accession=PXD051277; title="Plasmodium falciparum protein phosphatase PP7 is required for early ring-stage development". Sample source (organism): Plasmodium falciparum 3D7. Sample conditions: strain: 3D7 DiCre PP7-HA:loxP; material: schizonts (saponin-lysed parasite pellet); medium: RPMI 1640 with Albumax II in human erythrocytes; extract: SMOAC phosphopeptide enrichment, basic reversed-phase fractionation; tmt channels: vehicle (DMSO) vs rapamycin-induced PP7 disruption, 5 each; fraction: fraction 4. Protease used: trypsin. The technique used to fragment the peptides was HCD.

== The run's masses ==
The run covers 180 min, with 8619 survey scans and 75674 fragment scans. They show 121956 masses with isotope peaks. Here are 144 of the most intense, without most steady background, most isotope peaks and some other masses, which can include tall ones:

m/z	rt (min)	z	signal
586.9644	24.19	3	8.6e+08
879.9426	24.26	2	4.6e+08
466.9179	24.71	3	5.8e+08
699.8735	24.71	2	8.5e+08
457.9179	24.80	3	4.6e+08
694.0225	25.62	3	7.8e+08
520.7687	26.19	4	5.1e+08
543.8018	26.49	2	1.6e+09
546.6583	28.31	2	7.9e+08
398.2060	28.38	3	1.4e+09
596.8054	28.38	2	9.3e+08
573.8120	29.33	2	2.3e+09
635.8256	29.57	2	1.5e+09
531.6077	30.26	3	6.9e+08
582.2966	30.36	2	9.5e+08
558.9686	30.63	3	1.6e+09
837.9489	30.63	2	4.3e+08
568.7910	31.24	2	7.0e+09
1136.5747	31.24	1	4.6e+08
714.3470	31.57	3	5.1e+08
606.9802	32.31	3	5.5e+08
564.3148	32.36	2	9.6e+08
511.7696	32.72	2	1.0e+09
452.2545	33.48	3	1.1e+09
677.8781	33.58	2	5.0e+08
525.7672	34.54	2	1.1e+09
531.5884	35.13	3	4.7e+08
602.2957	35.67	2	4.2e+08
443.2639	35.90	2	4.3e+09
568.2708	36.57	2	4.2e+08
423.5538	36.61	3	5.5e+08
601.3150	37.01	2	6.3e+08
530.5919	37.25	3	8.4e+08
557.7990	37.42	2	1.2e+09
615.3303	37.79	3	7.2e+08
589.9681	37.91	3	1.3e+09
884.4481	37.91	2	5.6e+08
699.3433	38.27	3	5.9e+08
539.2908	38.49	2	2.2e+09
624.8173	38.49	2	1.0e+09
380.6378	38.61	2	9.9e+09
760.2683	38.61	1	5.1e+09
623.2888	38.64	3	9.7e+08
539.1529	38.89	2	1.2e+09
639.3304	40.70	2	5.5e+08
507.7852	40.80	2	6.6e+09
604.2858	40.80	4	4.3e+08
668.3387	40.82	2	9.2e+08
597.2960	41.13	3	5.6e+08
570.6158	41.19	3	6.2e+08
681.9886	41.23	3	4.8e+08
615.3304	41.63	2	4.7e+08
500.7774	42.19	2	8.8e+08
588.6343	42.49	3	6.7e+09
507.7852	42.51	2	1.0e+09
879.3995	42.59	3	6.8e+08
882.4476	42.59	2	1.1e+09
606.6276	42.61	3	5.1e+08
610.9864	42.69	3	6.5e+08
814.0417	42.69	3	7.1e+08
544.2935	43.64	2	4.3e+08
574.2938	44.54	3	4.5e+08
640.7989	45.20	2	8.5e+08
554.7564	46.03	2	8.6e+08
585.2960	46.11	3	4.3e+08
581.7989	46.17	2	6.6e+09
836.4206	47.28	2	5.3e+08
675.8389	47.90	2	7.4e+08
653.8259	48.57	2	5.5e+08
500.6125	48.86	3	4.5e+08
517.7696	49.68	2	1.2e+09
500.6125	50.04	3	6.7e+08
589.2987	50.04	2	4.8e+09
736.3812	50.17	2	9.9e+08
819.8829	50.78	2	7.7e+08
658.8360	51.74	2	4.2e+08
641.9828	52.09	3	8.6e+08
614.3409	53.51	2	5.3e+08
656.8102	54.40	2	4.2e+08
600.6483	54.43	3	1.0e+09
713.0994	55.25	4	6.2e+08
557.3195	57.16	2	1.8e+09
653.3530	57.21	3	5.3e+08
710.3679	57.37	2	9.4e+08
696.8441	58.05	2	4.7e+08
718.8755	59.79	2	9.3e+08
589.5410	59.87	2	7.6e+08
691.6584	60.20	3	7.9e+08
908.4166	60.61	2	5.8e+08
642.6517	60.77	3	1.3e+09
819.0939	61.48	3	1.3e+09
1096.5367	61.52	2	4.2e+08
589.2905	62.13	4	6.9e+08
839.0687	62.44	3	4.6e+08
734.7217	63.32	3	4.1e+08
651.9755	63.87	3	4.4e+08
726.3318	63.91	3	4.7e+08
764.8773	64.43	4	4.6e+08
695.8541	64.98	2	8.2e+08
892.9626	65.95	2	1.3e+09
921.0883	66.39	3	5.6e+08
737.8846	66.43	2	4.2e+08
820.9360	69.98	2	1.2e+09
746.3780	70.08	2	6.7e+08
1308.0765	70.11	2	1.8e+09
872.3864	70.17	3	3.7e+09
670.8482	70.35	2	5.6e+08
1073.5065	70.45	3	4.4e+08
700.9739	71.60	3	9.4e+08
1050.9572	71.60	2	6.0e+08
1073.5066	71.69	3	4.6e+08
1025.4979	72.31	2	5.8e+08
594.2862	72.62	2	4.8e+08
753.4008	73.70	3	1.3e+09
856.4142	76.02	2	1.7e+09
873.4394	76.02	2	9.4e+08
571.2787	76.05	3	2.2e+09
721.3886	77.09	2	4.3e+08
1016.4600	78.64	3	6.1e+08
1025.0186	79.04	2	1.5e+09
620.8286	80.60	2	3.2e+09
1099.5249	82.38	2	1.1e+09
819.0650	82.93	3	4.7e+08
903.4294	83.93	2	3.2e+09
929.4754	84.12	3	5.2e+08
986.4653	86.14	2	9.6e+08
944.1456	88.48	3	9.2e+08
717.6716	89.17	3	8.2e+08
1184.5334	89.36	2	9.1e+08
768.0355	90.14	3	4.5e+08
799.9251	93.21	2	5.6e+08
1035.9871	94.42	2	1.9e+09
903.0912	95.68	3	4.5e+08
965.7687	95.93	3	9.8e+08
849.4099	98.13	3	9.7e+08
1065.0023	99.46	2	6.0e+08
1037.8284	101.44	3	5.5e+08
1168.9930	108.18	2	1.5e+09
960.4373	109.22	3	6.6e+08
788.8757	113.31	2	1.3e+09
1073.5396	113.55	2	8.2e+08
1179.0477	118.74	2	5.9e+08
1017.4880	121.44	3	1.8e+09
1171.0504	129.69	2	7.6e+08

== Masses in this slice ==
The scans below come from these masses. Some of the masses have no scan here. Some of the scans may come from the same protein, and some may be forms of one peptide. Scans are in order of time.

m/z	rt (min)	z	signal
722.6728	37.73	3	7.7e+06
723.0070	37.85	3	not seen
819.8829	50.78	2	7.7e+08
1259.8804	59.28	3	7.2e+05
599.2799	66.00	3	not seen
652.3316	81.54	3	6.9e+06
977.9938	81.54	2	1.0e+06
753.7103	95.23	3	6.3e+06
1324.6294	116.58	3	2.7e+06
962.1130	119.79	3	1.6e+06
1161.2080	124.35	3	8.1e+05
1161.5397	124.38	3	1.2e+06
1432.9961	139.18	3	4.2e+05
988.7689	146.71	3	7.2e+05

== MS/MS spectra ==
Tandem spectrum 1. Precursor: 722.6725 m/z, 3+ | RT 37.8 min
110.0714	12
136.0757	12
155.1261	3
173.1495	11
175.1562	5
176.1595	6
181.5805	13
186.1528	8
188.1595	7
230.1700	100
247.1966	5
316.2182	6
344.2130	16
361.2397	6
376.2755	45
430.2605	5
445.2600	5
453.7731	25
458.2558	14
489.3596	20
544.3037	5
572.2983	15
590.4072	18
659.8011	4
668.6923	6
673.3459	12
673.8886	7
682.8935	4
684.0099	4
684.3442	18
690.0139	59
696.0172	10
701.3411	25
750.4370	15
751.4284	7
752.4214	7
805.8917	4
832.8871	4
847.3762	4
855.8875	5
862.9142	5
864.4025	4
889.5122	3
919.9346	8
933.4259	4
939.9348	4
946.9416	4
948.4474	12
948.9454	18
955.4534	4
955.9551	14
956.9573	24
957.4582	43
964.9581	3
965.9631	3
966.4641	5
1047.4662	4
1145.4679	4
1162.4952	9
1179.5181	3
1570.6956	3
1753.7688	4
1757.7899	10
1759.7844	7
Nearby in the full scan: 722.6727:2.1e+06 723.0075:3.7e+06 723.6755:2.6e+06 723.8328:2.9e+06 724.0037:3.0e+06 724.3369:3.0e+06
Candidates, best first:
* (tmt)-NNNEYS(ph)NDRC(cam)TLK(tmt) - 0.99
Source protein: RFTS domain-containing protein (PF3D7_1448500, Q8IKY8)
Peak identities: 230.1700 tag ion | 690.0139 p-H3PO4+++ | 376.2755 y1 | 701.3411 b4 | 453.7731 y5++ | 489.3596 y2 | 684.3442 y9-H3PO4++ | 590.4072 y3 | 344.2130 b1 | 572.2983 b3 | 750.4370 y4 | 458.2558 b2 | 136.0757 imm. Y | 673.3459 a4 | 1162.4952 b8-H3PO4 | 316.2182 a1 | 862.9142 y12-H3PO4++ | 544.3037 a3 | 430.2605 a2 | 445.2600 y5-NH3++ | 1047.4662 b7-H3PO4 | 864.4025 b5 | 933.4259 b6-H3PO4 | 659.8011 b9-H3PO4++ | 805.8917 y11-H3PO4++ | 847.3762 b5-NH3 | 889.5122 y5-NH3

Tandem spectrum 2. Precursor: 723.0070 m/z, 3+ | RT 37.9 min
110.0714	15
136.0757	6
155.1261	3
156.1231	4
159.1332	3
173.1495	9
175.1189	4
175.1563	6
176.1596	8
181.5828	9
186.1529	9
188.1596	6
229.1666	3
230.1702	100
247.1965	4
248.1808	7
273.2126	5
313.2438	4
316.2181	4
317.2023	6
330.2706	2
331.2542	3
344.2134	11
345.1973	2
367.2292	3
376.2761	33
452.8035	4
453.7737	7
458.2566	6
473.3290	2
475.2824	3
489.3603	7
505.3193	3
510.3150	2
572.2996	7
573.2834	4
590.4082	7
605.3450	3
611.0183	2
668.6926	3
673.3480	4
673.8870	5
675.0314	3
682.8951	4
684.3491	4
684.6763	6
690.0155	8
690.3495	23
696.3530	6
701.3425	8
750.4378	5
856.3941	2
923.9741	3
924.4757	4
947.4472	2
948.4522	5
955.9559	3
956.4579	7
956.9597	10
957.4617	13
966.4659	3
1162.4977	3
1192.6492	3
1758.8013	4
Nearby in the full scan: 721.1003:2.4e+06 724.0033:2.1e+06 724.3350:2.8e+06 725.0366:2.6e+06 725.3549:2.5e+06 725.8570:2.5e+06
Candidates, best first:
* (tmt)-NNNEYS(ph)NDRC(cam)TLK(tmt) with an M+1 precursor - 0.98
Source protein: RFTS domain-containing protein (PF3D7_1448500, Q8IKY8)
Peak identities: 230.1702 tag ion | 376.2761 y1 | 690.3495 p-H3PO4+++ M+1 | 344.2134 b1 | 701.3425 b4 | 690.0155 p-H3PO4+++ | 453.7737 y5++ | 572.2996 b3 | 590.4082 y3 | 489.3603 y2 | 136.0757 imm. Y | 458.2566 b2 | 750.4378 y4 | 684.3491 y9-H3PO4++ | 673.3480 a4 | 316.2181 a1 | 1162.4977 b8-H3PO4

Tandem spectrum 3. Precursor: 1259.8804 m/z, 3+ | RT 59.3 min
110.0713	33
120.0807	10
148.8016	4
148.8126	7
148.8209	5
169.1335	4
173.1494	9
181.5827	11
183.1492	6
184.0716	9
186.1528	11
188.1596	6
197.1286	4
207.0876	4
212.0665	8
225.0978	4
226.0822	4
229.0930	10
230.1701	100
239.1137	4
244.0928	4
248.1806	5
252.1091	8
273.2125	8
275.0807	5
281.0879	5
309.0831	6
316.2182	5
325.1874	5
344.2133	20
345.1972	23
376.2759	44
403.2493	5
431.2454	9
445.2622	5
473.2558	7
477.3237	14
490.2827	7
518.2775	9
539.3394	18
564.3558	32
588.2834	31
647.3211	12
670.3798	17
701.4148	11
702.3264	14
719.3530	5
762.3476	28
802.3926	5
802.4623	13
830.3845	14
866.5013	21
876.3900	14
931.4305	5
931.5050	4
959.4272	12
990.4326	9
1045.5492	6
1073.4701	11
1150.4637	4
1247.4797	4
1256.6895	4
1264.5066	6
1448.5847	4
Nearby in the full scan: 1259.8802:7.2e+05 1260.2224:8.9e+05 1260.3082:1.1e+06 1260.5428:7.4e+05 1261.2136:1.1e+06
Candidates, best first:
* (tmt)-DQDNQENC(cam)NTFHNNNNNNVDNS(ph)PVMYK(tmt) - 0.90
Source protein: RFTS domain-containing protein (PF3D7_1448500, Q8IKY8)
Peak identities: 230.1701 tag ion | 376.2759 y1 | 110.0713 imm. H | 588.2834 b3 | 345.1972 b1 | 866.5013 y5 | 539.3394 y2 | 670.3798 y3 | 702.3264 b4 | 830.3845 b5 | 959.4272 b6 | 1073.4701 b7 | 120.0807 imm. F | 473.2558 b2 | 445.2622 a2 | 931.4305 a6 | 802.3926 a5 | 1448.5847 b10
Probably co-isolated: (tmt)-NSSEDNNC(cam)NFS(ph)ENNISNNASPINETHSTK(tmt), 3+, precursor 1259.55. Ions: 431.2454 b2 | 477.3237 y2 | 518.2775 b3 | 564.3558 y3 | 647.3211 b4 | 701.4148 y4 | 762.3476 b5 | 802.4623 y5 | 876.3900 b6 | 931.5050 y6 | 990.4326 b7 | 1045.5492 y7 | 1150.4637 b8 | 1264.5066 b9

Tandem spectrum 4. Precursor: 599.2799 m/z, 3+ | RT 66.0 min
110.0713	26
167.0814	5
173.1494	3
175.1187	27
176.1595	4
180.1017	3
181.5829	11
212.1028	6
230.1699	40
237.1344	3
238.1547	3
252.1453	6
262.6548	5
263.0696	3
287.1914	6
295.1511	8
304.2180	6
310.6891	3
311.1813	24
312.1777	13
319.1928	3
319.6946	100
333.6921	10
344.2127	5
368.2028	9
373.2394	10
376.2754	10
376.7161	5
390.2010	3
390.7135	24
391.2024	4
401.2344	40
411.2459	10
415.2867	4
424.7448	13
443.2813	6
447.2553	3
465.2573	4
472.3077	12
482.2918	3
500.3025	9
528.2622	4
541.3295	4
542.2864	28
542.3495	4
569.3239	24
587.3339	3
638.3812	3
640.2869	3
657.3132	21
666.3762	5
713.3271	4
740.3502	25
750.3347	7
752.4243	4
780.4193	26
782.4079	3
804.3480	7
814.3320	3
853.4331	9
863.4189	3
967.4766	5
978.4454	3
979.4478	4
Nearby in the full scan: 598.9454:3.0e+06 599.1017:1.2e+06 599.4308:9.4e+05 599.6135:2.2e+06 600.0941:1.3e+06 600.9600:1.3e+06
Candidates, best first:
* (tmt)-GNVS(ph)PNIM(ox)DMVHR with an M+1 precursor - 0.99
Source protein: AP2 domain transcription factor AP2-EXP (PF3D7_1466400, Q8IKH2)
Peak identities: 401.2344 b2 | 230.1699 tag ion | 542.2864 y4 | 175.1187 y1 | 780.4193 b6-H3PO4 | 110.0713 imm. H | 740.3502 y6-CH4SO | 569.3239 b4-H3PO4 | 657.3132 y5 | 312.1777 y2 | 472.3077 a3 | 411.2459 y3 | 373.2394 a2 | 500.3025 b3 | 853.4331 y7-CH4SO | 295.1511 y2-NH3 | 804.3480 y6 | 212.1028 internal-PN | 287.1914 b1 | 666.3762 b5-H3PO4 | 967.4766 y8-CH4SO | 263.0696 internal-M(ox)D | 237.1344 internal-VH | 482.2918 b3-H2O | 640.2869 y5-NH3

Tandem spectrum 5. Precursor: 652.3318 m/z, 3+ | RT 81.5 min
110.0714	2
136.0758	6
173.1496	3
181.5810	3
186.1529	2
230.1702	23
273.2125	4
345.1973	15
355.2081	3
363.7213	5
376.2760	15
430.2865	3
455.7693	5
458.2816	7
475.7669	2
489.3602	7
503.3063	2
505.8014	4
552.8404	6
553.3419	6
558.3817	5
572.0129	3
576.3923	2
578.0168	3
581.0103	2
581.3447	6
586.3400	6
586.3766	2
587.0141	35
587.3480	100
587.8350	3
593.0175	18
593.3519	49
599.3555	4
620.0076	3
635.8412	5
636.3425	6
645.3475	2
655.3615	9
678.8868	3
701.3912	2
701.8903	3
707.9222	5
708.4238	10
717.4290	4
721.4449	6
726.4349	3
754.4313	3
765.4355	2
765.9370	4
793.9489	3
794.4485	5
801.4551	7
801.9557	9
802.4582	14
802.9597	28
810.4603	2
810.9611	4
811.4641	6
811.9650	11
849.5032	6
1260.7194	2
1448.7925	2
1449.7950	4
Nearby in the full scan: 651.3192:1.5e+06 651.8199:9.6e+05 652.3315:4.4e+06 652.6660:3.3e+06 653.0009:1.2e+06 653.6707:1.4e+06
Candidates, best first:
* (tmt)-DIQS(ph)VRGAYS(ph)IK(tmt) - 0.99
Source protein: Chromatin assembly factor 1 subunit B, putative (PF3D7_1329300, Q8IE52)
Peak identities: 230.1702 tag ion | 345.1973 b1 | 376.2760 y1 | 655.3615 b4-H3PO4 | 489.3602 y2 | 458.2816 b2 | 849.5032 y6-H3PO4 | 636.3425 y9-H3PO4++ | 553.3419 y8-H3PO4++ M+1 | 721.4449 y4-H3PO4 | 136.0758 imm. Y | 552.8404 y8-H3PO4++ | 586.3400 b3 | 558.3817 y3-H3PO4 | 455.7693 b6-H3PO4++ | 430.2865 a2 | 754.4313 b5-H3PO4 | 503.3063 y7-H3PO4++

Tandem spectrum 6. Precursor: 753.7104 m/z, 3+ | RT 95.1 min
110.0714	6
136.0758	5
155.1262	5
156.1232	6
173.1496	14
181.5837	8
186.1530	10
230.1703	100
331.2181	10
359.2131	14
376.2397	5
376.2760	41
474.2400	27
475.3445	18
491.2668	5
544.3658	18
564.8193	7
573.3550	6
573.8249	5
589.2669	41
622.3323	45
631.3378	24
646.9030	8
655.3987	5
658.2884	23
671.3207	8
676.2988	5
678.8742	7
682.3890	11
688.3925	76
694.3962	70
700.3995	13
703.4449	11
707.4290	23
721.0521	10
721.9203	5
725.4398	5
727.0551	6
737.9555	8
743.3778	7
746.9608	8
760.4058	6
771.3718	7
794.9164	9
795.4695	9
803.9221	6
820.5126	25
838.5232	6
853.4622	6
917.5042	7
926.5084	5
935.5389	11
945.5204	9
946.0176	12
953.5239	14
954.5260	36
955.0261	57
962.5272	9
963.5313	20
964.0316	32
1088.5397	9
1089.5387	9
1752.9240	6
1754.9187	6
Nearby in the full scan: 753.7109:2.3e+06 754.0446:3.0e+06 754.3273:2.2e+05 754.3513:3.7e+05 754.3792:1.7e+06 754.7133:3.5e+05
Candidates, best first:
* (tmt)-EDDS(ph)IK(tmt)DIYS(ph)VK(tmt) - 0.99
Source protein: Chromatin assembly factor 1 subunit B, putative (PF3D7_1329300, Q8IE52)
Peak identities: 230.1703 tag ion | 622.3323 b7-H3PO4++ | 376.2760 y1 | 589.2669 b3 | 474.2400 b2 | 820.5126 y5-H3PO4 | 658.2884 b4-H3PO4 | 707.4290 y4-H3PO4 | 544.3658 y3-H3PO4 | 475.3445 y2 | 359.2131 b1 | 935.5389 y6-H3PO4 | 703.4449 y8-H3PO4++ | 721.0521 p-H3PO4+++ | 331.2181 a1 | 646.9030 y7-H3PO4++ | 671.3207 b7++ | 564.8193 b6-H3PO4++ | 771.3718 b5-H3PO4 | 678.8742 b8-H3PO4++ | 760.4058 b9-H3PO4++ | 136.0758 imm. Y

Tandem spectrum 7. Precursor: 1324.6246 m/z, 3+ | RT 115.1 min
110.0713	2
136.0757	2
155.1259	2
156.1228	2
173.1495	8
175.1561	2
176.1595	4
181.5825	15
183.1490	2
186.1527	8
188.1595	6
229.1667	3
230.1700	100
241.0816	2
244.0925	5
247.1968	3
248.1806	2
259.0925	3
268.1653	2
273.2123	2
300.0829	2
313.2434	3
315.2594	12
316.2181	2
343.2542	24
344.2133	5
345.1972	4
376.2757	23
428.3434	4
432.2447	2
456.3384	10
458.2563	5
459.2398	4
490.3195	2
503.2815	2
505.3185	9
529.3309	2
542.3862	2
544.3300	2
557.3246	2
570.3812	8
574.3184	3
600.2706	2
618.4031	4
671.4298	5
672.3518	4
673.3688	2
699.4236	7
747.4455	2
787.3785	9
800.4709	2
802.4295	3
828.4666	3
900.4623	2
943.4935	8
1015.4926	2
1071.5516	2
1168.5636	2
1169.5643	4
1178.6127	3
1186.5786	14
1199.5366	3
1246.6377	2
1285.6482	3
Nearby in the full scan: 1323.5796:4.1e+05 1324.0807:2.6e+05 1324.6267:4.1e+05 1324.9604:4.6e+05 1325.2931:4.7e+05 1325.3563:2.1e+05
Candidates, best first:
* (tmt)-LINEEDQDVPLGYTK(tmt)SEENES(ph)S(ph)EEIEK(tmt) - 0.20
* (tmt)-LINEEDQDVPLGYTK(tmt)S(ph)EENES(ph)SEEIEK(tmt) - 0.15
* (tmt)-LINEEDQDVPLGYTK(tmt)S(ph)EENESS(ph)EEIEK(tmt) - 0.15
* (tmt)-LINEEDQDVPLGY(ph)TK(tmt)SEENES(ph)SEEIEK(tmt) - 0.10
Source protein: RFTS domain-containing protein (PF3D7_1448500, Q8IKY8), if the peptide is right
Peak identities for the first candidate: 230.1700 tag ion | 343.2542 b1 | 376.2757 y1 | 1186.5786 b8 | 315.2594 a1 | 456.3384 b2 | 505.3185 y2 | 943.4935 b6 | 570.3812 b3 | 699.4236 b4 | 671.4298 a4 | 618.4031 y3 | 428.3434 a2 | 1285.6482 b9 | 828.4666 b5 | 542.3862 a3 | 1071.5516 b7 | 747.4455 y4 | 1168.5636 b8-H2O | 800.4709 a5 | 268.1653 internal-PLG | 136.0757 imm. Y

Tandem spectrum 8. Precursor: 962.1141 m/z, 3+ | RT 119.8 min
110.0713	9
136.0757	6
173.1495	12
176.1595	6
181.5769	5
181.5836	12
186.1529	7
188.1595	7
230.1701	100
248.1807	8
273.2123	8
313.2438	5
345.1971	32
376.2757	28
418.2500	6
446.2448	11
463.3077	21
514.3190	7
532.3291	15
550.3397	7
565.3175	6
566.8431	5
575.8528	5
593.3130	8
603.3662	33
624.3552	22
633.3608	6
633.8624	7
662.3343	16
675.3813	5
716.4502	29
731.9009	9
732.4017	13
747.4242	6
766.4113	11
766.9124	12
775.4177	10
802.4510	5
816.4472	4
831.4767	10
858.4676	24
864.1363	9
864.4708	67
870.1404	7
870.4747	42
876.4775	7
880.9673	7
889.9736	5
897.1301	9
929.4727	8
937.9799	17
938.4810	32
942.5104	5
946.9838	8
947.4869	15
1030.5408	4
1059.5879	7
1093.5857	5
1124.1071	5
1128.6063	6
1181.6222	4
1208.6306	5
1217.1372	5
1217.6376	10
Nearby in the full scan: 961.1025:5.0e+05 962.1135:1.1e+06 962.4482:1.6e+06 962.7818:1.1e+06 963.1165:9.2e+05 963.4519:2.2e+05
Candidates, best first:
* (tmt)-DTFS(ph)LK(tmt)DTNS(ph)VEDIAS(ph)SK(tmt) - 0.85
* (tmt)-DTFS(ph)LK(tmt)DT(ph)NSVEDIAS(ph)SK(tmt) - 0.05
Source protein: Chromatin assembly factor 1 subunit B, putative (PF3D7_1329300, Q8IE52)
Peak identities for the first candidate: 230.1701 tag ion | 603.3662 y4-H3PO4 | 345.1971 b1 | 716.4502 y5-H3PO4 | 376.2757 y1 | 624.3552 b7-H3PO4++ | 463.3077 y2 | 662.3343 b4-H3PO4 | 532.3291 y3-H3PO4 | 732.4017 b9-H3PO4++ M+1 | 446.2448 b2 | 775.4177 b5-H3PO4 | 831.4767 y6-H3PO4 | 731.9009 b9-H3PO4++ | 593.3130 b3 | 1059.5879 y8-H3PO4 | 565.3175 a3 | 418.2500 a2 | 566.8431 b6-H3PO4++

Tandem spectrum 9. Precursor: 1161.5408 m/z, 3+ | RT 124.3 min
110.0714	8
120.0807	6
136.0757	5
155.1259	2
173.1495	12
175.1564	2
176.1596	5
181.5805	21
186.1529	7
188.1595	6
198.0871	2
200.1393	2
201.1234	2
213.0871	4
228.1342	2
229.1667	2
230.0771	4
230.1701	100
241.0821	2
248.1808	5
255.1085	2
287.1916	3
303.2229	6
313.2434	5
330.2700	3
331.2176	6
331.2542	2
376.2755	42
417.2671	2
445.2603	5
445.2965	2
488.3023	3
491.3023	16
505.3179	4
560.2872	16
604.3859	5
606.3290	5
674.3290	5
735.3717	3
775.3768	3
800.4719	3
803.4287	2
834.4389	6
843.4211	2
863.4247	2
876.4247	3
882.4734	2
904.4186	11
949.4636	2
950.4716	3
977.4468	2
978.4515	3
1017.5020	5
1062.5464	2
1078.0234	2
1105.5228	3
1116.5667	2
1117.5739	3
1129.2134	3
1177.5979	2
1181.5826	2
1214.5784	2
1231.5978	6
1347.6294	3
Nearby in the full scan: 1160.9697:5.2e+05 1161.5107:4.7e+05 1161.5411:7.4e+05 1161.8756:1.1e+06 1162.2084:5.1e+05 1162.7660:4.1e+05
Candidates, best first:
* (tmt)-TNDNTEIVDDRLS(ph)FFNDNLDVEDDK(tmt) with an M+1 precursor - 0.95
Source protein: RFTS domain-containing protein (PF3D7_1448500, Q8IKY8)
Peak identities: 230.1701 tag ion | 376.2755 y1 | 560.2872 b3 | 491.3023 y2 | 904.4186 b6 | 834.4389 y5 | 331.2176 b1 | 120.0807 imm. F | 1231.5978 b9 | 303.2229 a1 | 445.2603 b2 | 606.3290 y3 | 674.3290 b4 | 1017.5020 b7 | 775.3768 b5 | 876.4247 a6 | 735.3717 y4 | 1117.5739 b8 M+1 | 950.4716 y6 M+1 | 949.4636 y6 | 1116.5667 b8 | 1214.5784 b9-NH3 | 1062.5464 y7 | 417.2671 a2

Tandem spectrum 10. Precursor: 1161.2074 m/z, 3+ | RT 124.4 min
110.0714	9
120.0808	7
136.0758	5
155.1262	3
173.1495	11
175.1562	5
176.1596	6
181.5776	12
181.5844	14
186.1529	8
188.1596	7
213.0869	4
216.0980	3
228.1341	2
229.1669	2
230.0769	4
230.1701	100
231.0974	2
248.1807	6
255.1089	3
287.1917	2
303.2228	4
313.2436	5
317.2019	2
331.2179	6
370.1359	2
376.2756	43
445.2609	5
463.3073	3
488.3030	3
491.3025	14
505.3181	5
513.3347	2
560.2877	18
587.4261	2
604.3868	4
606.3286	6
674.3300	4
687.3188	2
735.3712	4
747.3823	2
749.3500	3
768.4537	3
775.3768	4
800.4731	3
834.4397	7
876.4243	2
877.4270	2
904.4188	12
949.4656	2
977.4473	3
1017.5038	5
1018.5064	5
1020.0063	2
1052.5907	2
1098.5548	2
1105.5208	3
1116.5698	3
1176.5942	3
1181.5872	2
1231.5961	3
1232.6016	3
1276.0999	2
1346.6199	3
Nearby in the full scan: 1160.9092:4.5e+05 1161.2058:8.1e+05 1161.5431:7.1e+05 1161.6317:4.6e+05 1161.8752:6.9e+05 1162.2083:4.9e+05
Candidates, best first:
* (tmt)-TNDNTEIVDDRLS(ph)FFNDNLDVEDDK(tmt) - 0.99
Source protein: RFTS domain-containing protein (PF3D7_1448500, Q8IKY8)
Peak identities: 230.1701 tag ion | 376.2756 y1 | 560.2877 b3 | 491.3025 y2 | 904.4188 b6 | 120.0808 imm. F | 834.4397 y5 | 606.3286 y3 | 331.2179 b1 | 1018.5064 b7 M+1 | 1017.5038 b7 | 445.2609 b2 | 735.3712 y4 | 303.2228 a1 | 775.3768 b5 | 674.3300 b4 | 1232.6016 b9 M+1 | 1231.5961 b9 | 1176.5942 y8 | 1116.5698 b8 | 1346.6199 b10 | 1098.5548 b8-H2O | 877.4270 a6 M+1 | 949.4656 y6 | 876.4243 a6 | 747.3823 a5

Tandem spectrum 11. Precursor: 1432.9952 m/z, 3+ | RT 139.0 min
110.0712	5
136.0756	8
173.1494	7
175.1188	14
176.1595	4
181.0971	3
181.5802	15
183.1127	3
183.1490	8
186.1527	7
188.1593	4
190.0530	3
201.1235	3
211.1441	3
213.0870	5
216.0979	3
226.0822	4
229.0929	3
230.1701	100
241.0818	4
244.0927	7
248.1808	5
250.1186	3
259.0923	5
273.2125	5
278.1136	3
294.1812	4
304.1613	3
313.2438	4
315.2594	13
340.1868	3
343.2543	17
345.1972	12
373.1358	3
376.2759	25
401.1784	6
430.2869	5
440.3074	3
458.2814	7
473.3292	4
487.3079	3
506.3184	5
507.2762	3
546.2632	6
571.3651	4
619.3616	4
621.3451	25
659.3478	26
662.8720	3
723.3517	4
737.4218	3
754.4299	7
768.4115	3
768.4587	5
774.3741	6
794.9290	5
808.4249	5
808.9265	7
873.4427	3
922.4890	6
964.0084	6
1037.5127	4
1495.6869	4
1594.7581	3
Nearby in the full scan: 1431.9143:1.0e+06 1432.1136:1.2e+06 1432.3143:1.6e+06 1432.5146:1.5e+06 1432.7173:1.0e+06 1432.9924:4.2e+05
Candidates, best first:
* (tmt)-IYDFK(tmt)ES(ph)YELNT(ph)PIENEVTENNYVDIQNER - 0.45
* (tmt)-IYDFK(tmt)ES(ph)YELNTPIENEVT(ph)ENNYVDIQNER - 0.20
* (tmt)-IYDFK(tmt)ES(ph)YELNTPIENEVTENNY(ph)VDIQNER - 0.10
Source protein: Chromatin assembly factor 1 subunit B, putative (PF3D7_1329300, Q8IE52), if the peptide is right
Peak identities for the first candidate: 230.1701 tag ion | 659.3478 y5 | 621.3451 b3 | 343.2543 b1 | 175.1188 y1 | 315.2594 a1 | 136.0756 imm. Y | 808.9265 b9-H3PO4++ M+1 | 401.1784 y3-NH3 | 774.3741 y6 | 546.2632 y4 | 506.3184 b2 | 808.4249 b9-H3PO4++ | 373.1358 internal-ENE | 873.4427 y7 | 768.4115 b4 | 304.1613 y2 | 340.1868 internal-PIE

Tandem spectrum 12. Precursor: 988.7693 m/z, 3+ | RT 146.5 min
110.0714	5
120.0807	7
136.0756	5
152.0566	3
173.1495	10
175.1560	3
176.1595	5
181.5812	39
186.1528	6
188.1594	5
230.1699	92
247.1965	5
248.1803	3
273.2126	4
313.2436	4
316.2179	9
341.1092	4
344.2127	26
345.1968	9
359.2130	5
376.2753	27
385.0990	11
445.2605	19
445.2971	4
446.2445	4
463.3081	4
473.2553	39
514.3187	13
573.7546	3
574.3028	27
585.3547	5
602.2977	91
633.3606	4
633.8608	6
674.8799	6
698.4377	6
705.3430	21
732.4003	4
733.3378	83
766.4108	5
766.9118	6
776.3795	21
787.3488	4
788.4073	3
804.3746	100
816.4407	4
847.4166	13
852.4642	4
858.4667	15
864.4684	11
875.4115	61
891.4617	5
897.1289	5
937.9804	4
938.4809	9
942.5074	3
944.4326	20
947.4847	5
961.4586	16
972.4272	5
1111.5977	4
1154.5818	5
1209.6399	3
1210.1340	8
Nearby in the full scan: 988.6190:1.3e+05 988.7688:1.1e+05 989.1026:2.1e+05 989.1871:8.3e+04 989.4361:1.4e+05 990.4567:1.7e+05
Candidates, best first:
* (tmt)-DTFSLK(tmt)DT(ph)NS(ph)VEDIAS(ph)S(ph)K(tmt) - 0.40
* (tmt)-DTFS(ph)LK(tmt)DTNS(ph)VEDIAS(ph)S(ph)K(tmt) - 0.15
* (tmt)-DTFS(ph)LK(tmt)DT(ph)NS(ph)VEDIAS(ph)SK(tmt) - 0.10
Source protein: Chromatin assembly factor 1 subunit B, putative (PF3D7_1329300, Q8IE52), if the peptide is right
Peak identities for the first candidate: 230.1699 tag ion | 376.2753 y1 | 345.1968 b1 | 120.0807 imm. F | 674.8799 b8-H3PO4++ | 633.8608 b7++ M+1 | 446.2445 b2 | 445.2971 y2-H3PO4 | 633.3606 b7++

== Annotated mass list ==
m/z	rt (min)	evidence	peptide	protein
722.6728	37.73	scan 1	(tmt)-NNNEYS(ph)NDRC(cam)TLK(tmt)	RFTS domain-containing protein (Q8IKY8)
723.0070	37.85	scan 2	(tmt)-NNNEYS(ph)NDRC(cam)TLK(tmt) with an M+1 precursor	RFTS domain-containing protein (Q8IKY8)
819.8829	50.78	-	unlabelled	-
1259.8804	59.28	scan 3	(tmt)-DQDNQENC(cam)NTFHNNNNNNVDNS(ph)PVMYK(tmt)	RFTS domain-containing protein (Q8IKY8)
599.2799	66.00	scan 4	(tmt)-GNVS(ph)PNIM(ox)DMVHR with an M+1 precursor	AP2 domain transcription factor AP2-EXP (Q8IKH2)
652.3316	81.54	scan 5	(tmt)-DIQS(ph)VRGAYS(ph)IK(tmt)	Chromatin assembly factor 1 subunit B, putative (Q8IE52)
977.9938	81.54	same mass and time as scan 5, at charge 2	(tmt)-DIQS(ph)VRGAYS(ph)IK(tmt)	Chromatin assembly factor 1 subunit B, putative (Q8IE52)
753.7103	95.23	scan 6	(tmt)-EDDS(ph)IK(tmt)DIYS(ph)VK(tmt)	Chromatin assembly factor 1 subunit B, putative (Q8IE52)
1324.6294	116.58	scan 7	(tmt)-LINEEDQDVPLGYTK(tmt)SEENES(ph)S(ph)EEIEK(tmt) (only a guess)	RFTS domain-containing protein (Q8IKY8), if the peptide is right
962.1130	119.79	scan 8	(tmt)-DTFS(ph)LK(tmt)DTNS(ph)VEDIAS(ph)SK(tmt) (site uncertain)	Chromatin assembly factor 1 subunit B, putative (Q8IE52)
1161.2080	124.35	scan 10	(tmt)-TNDNTEIVDDRLS(ph)FFNDNLDVEDDK(tmt)	RFTS domain-containing protein (Q8IKY8)
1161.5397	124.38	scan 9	(tmt)-TNDNTEIVDDRLS(ph)FFNDNLDVEDDK(tmt) with an M+1 precursor	RFTS domain-containing protein (Q8IKY8)
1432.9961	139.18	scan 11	(tmt)-IYDFK(tmt)ES(ph)YELNT(ph)PIENEVTENNYVDIQNER (only a guess)	Chromatin assembly factor 1 subunit B, putative (Q8IE52), if the peptide is right
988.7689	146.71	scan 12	(tmt)-DTFSLK(tmt)DT(ph)NS(ph)VEDIAS(ph)S(ph)K(tmt) (only a guess)	Chromatin assembly factor 1 subunit B, putative (Q8IE52), if the peptide is right

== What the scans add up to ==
- Scans 1, 2, 3, 9 and 10: 3 peptides of RFTS domain-containing protein (PF3D7_1448500, Q8IKY8). These scans cover residues 147-173, 1247-1259 and 2284-2308 of its 3704 residues. Scan 7 may belong here too.
- Scans 5, 6 and 8: 3 peptides of Chromatin assembly factor 1 subunit B, putative (PF3D7_1329300, Q8IE52). These scans cover residues 239-250 and 257-286 of its 582 residues. Scans 11 and 12 may belong here too.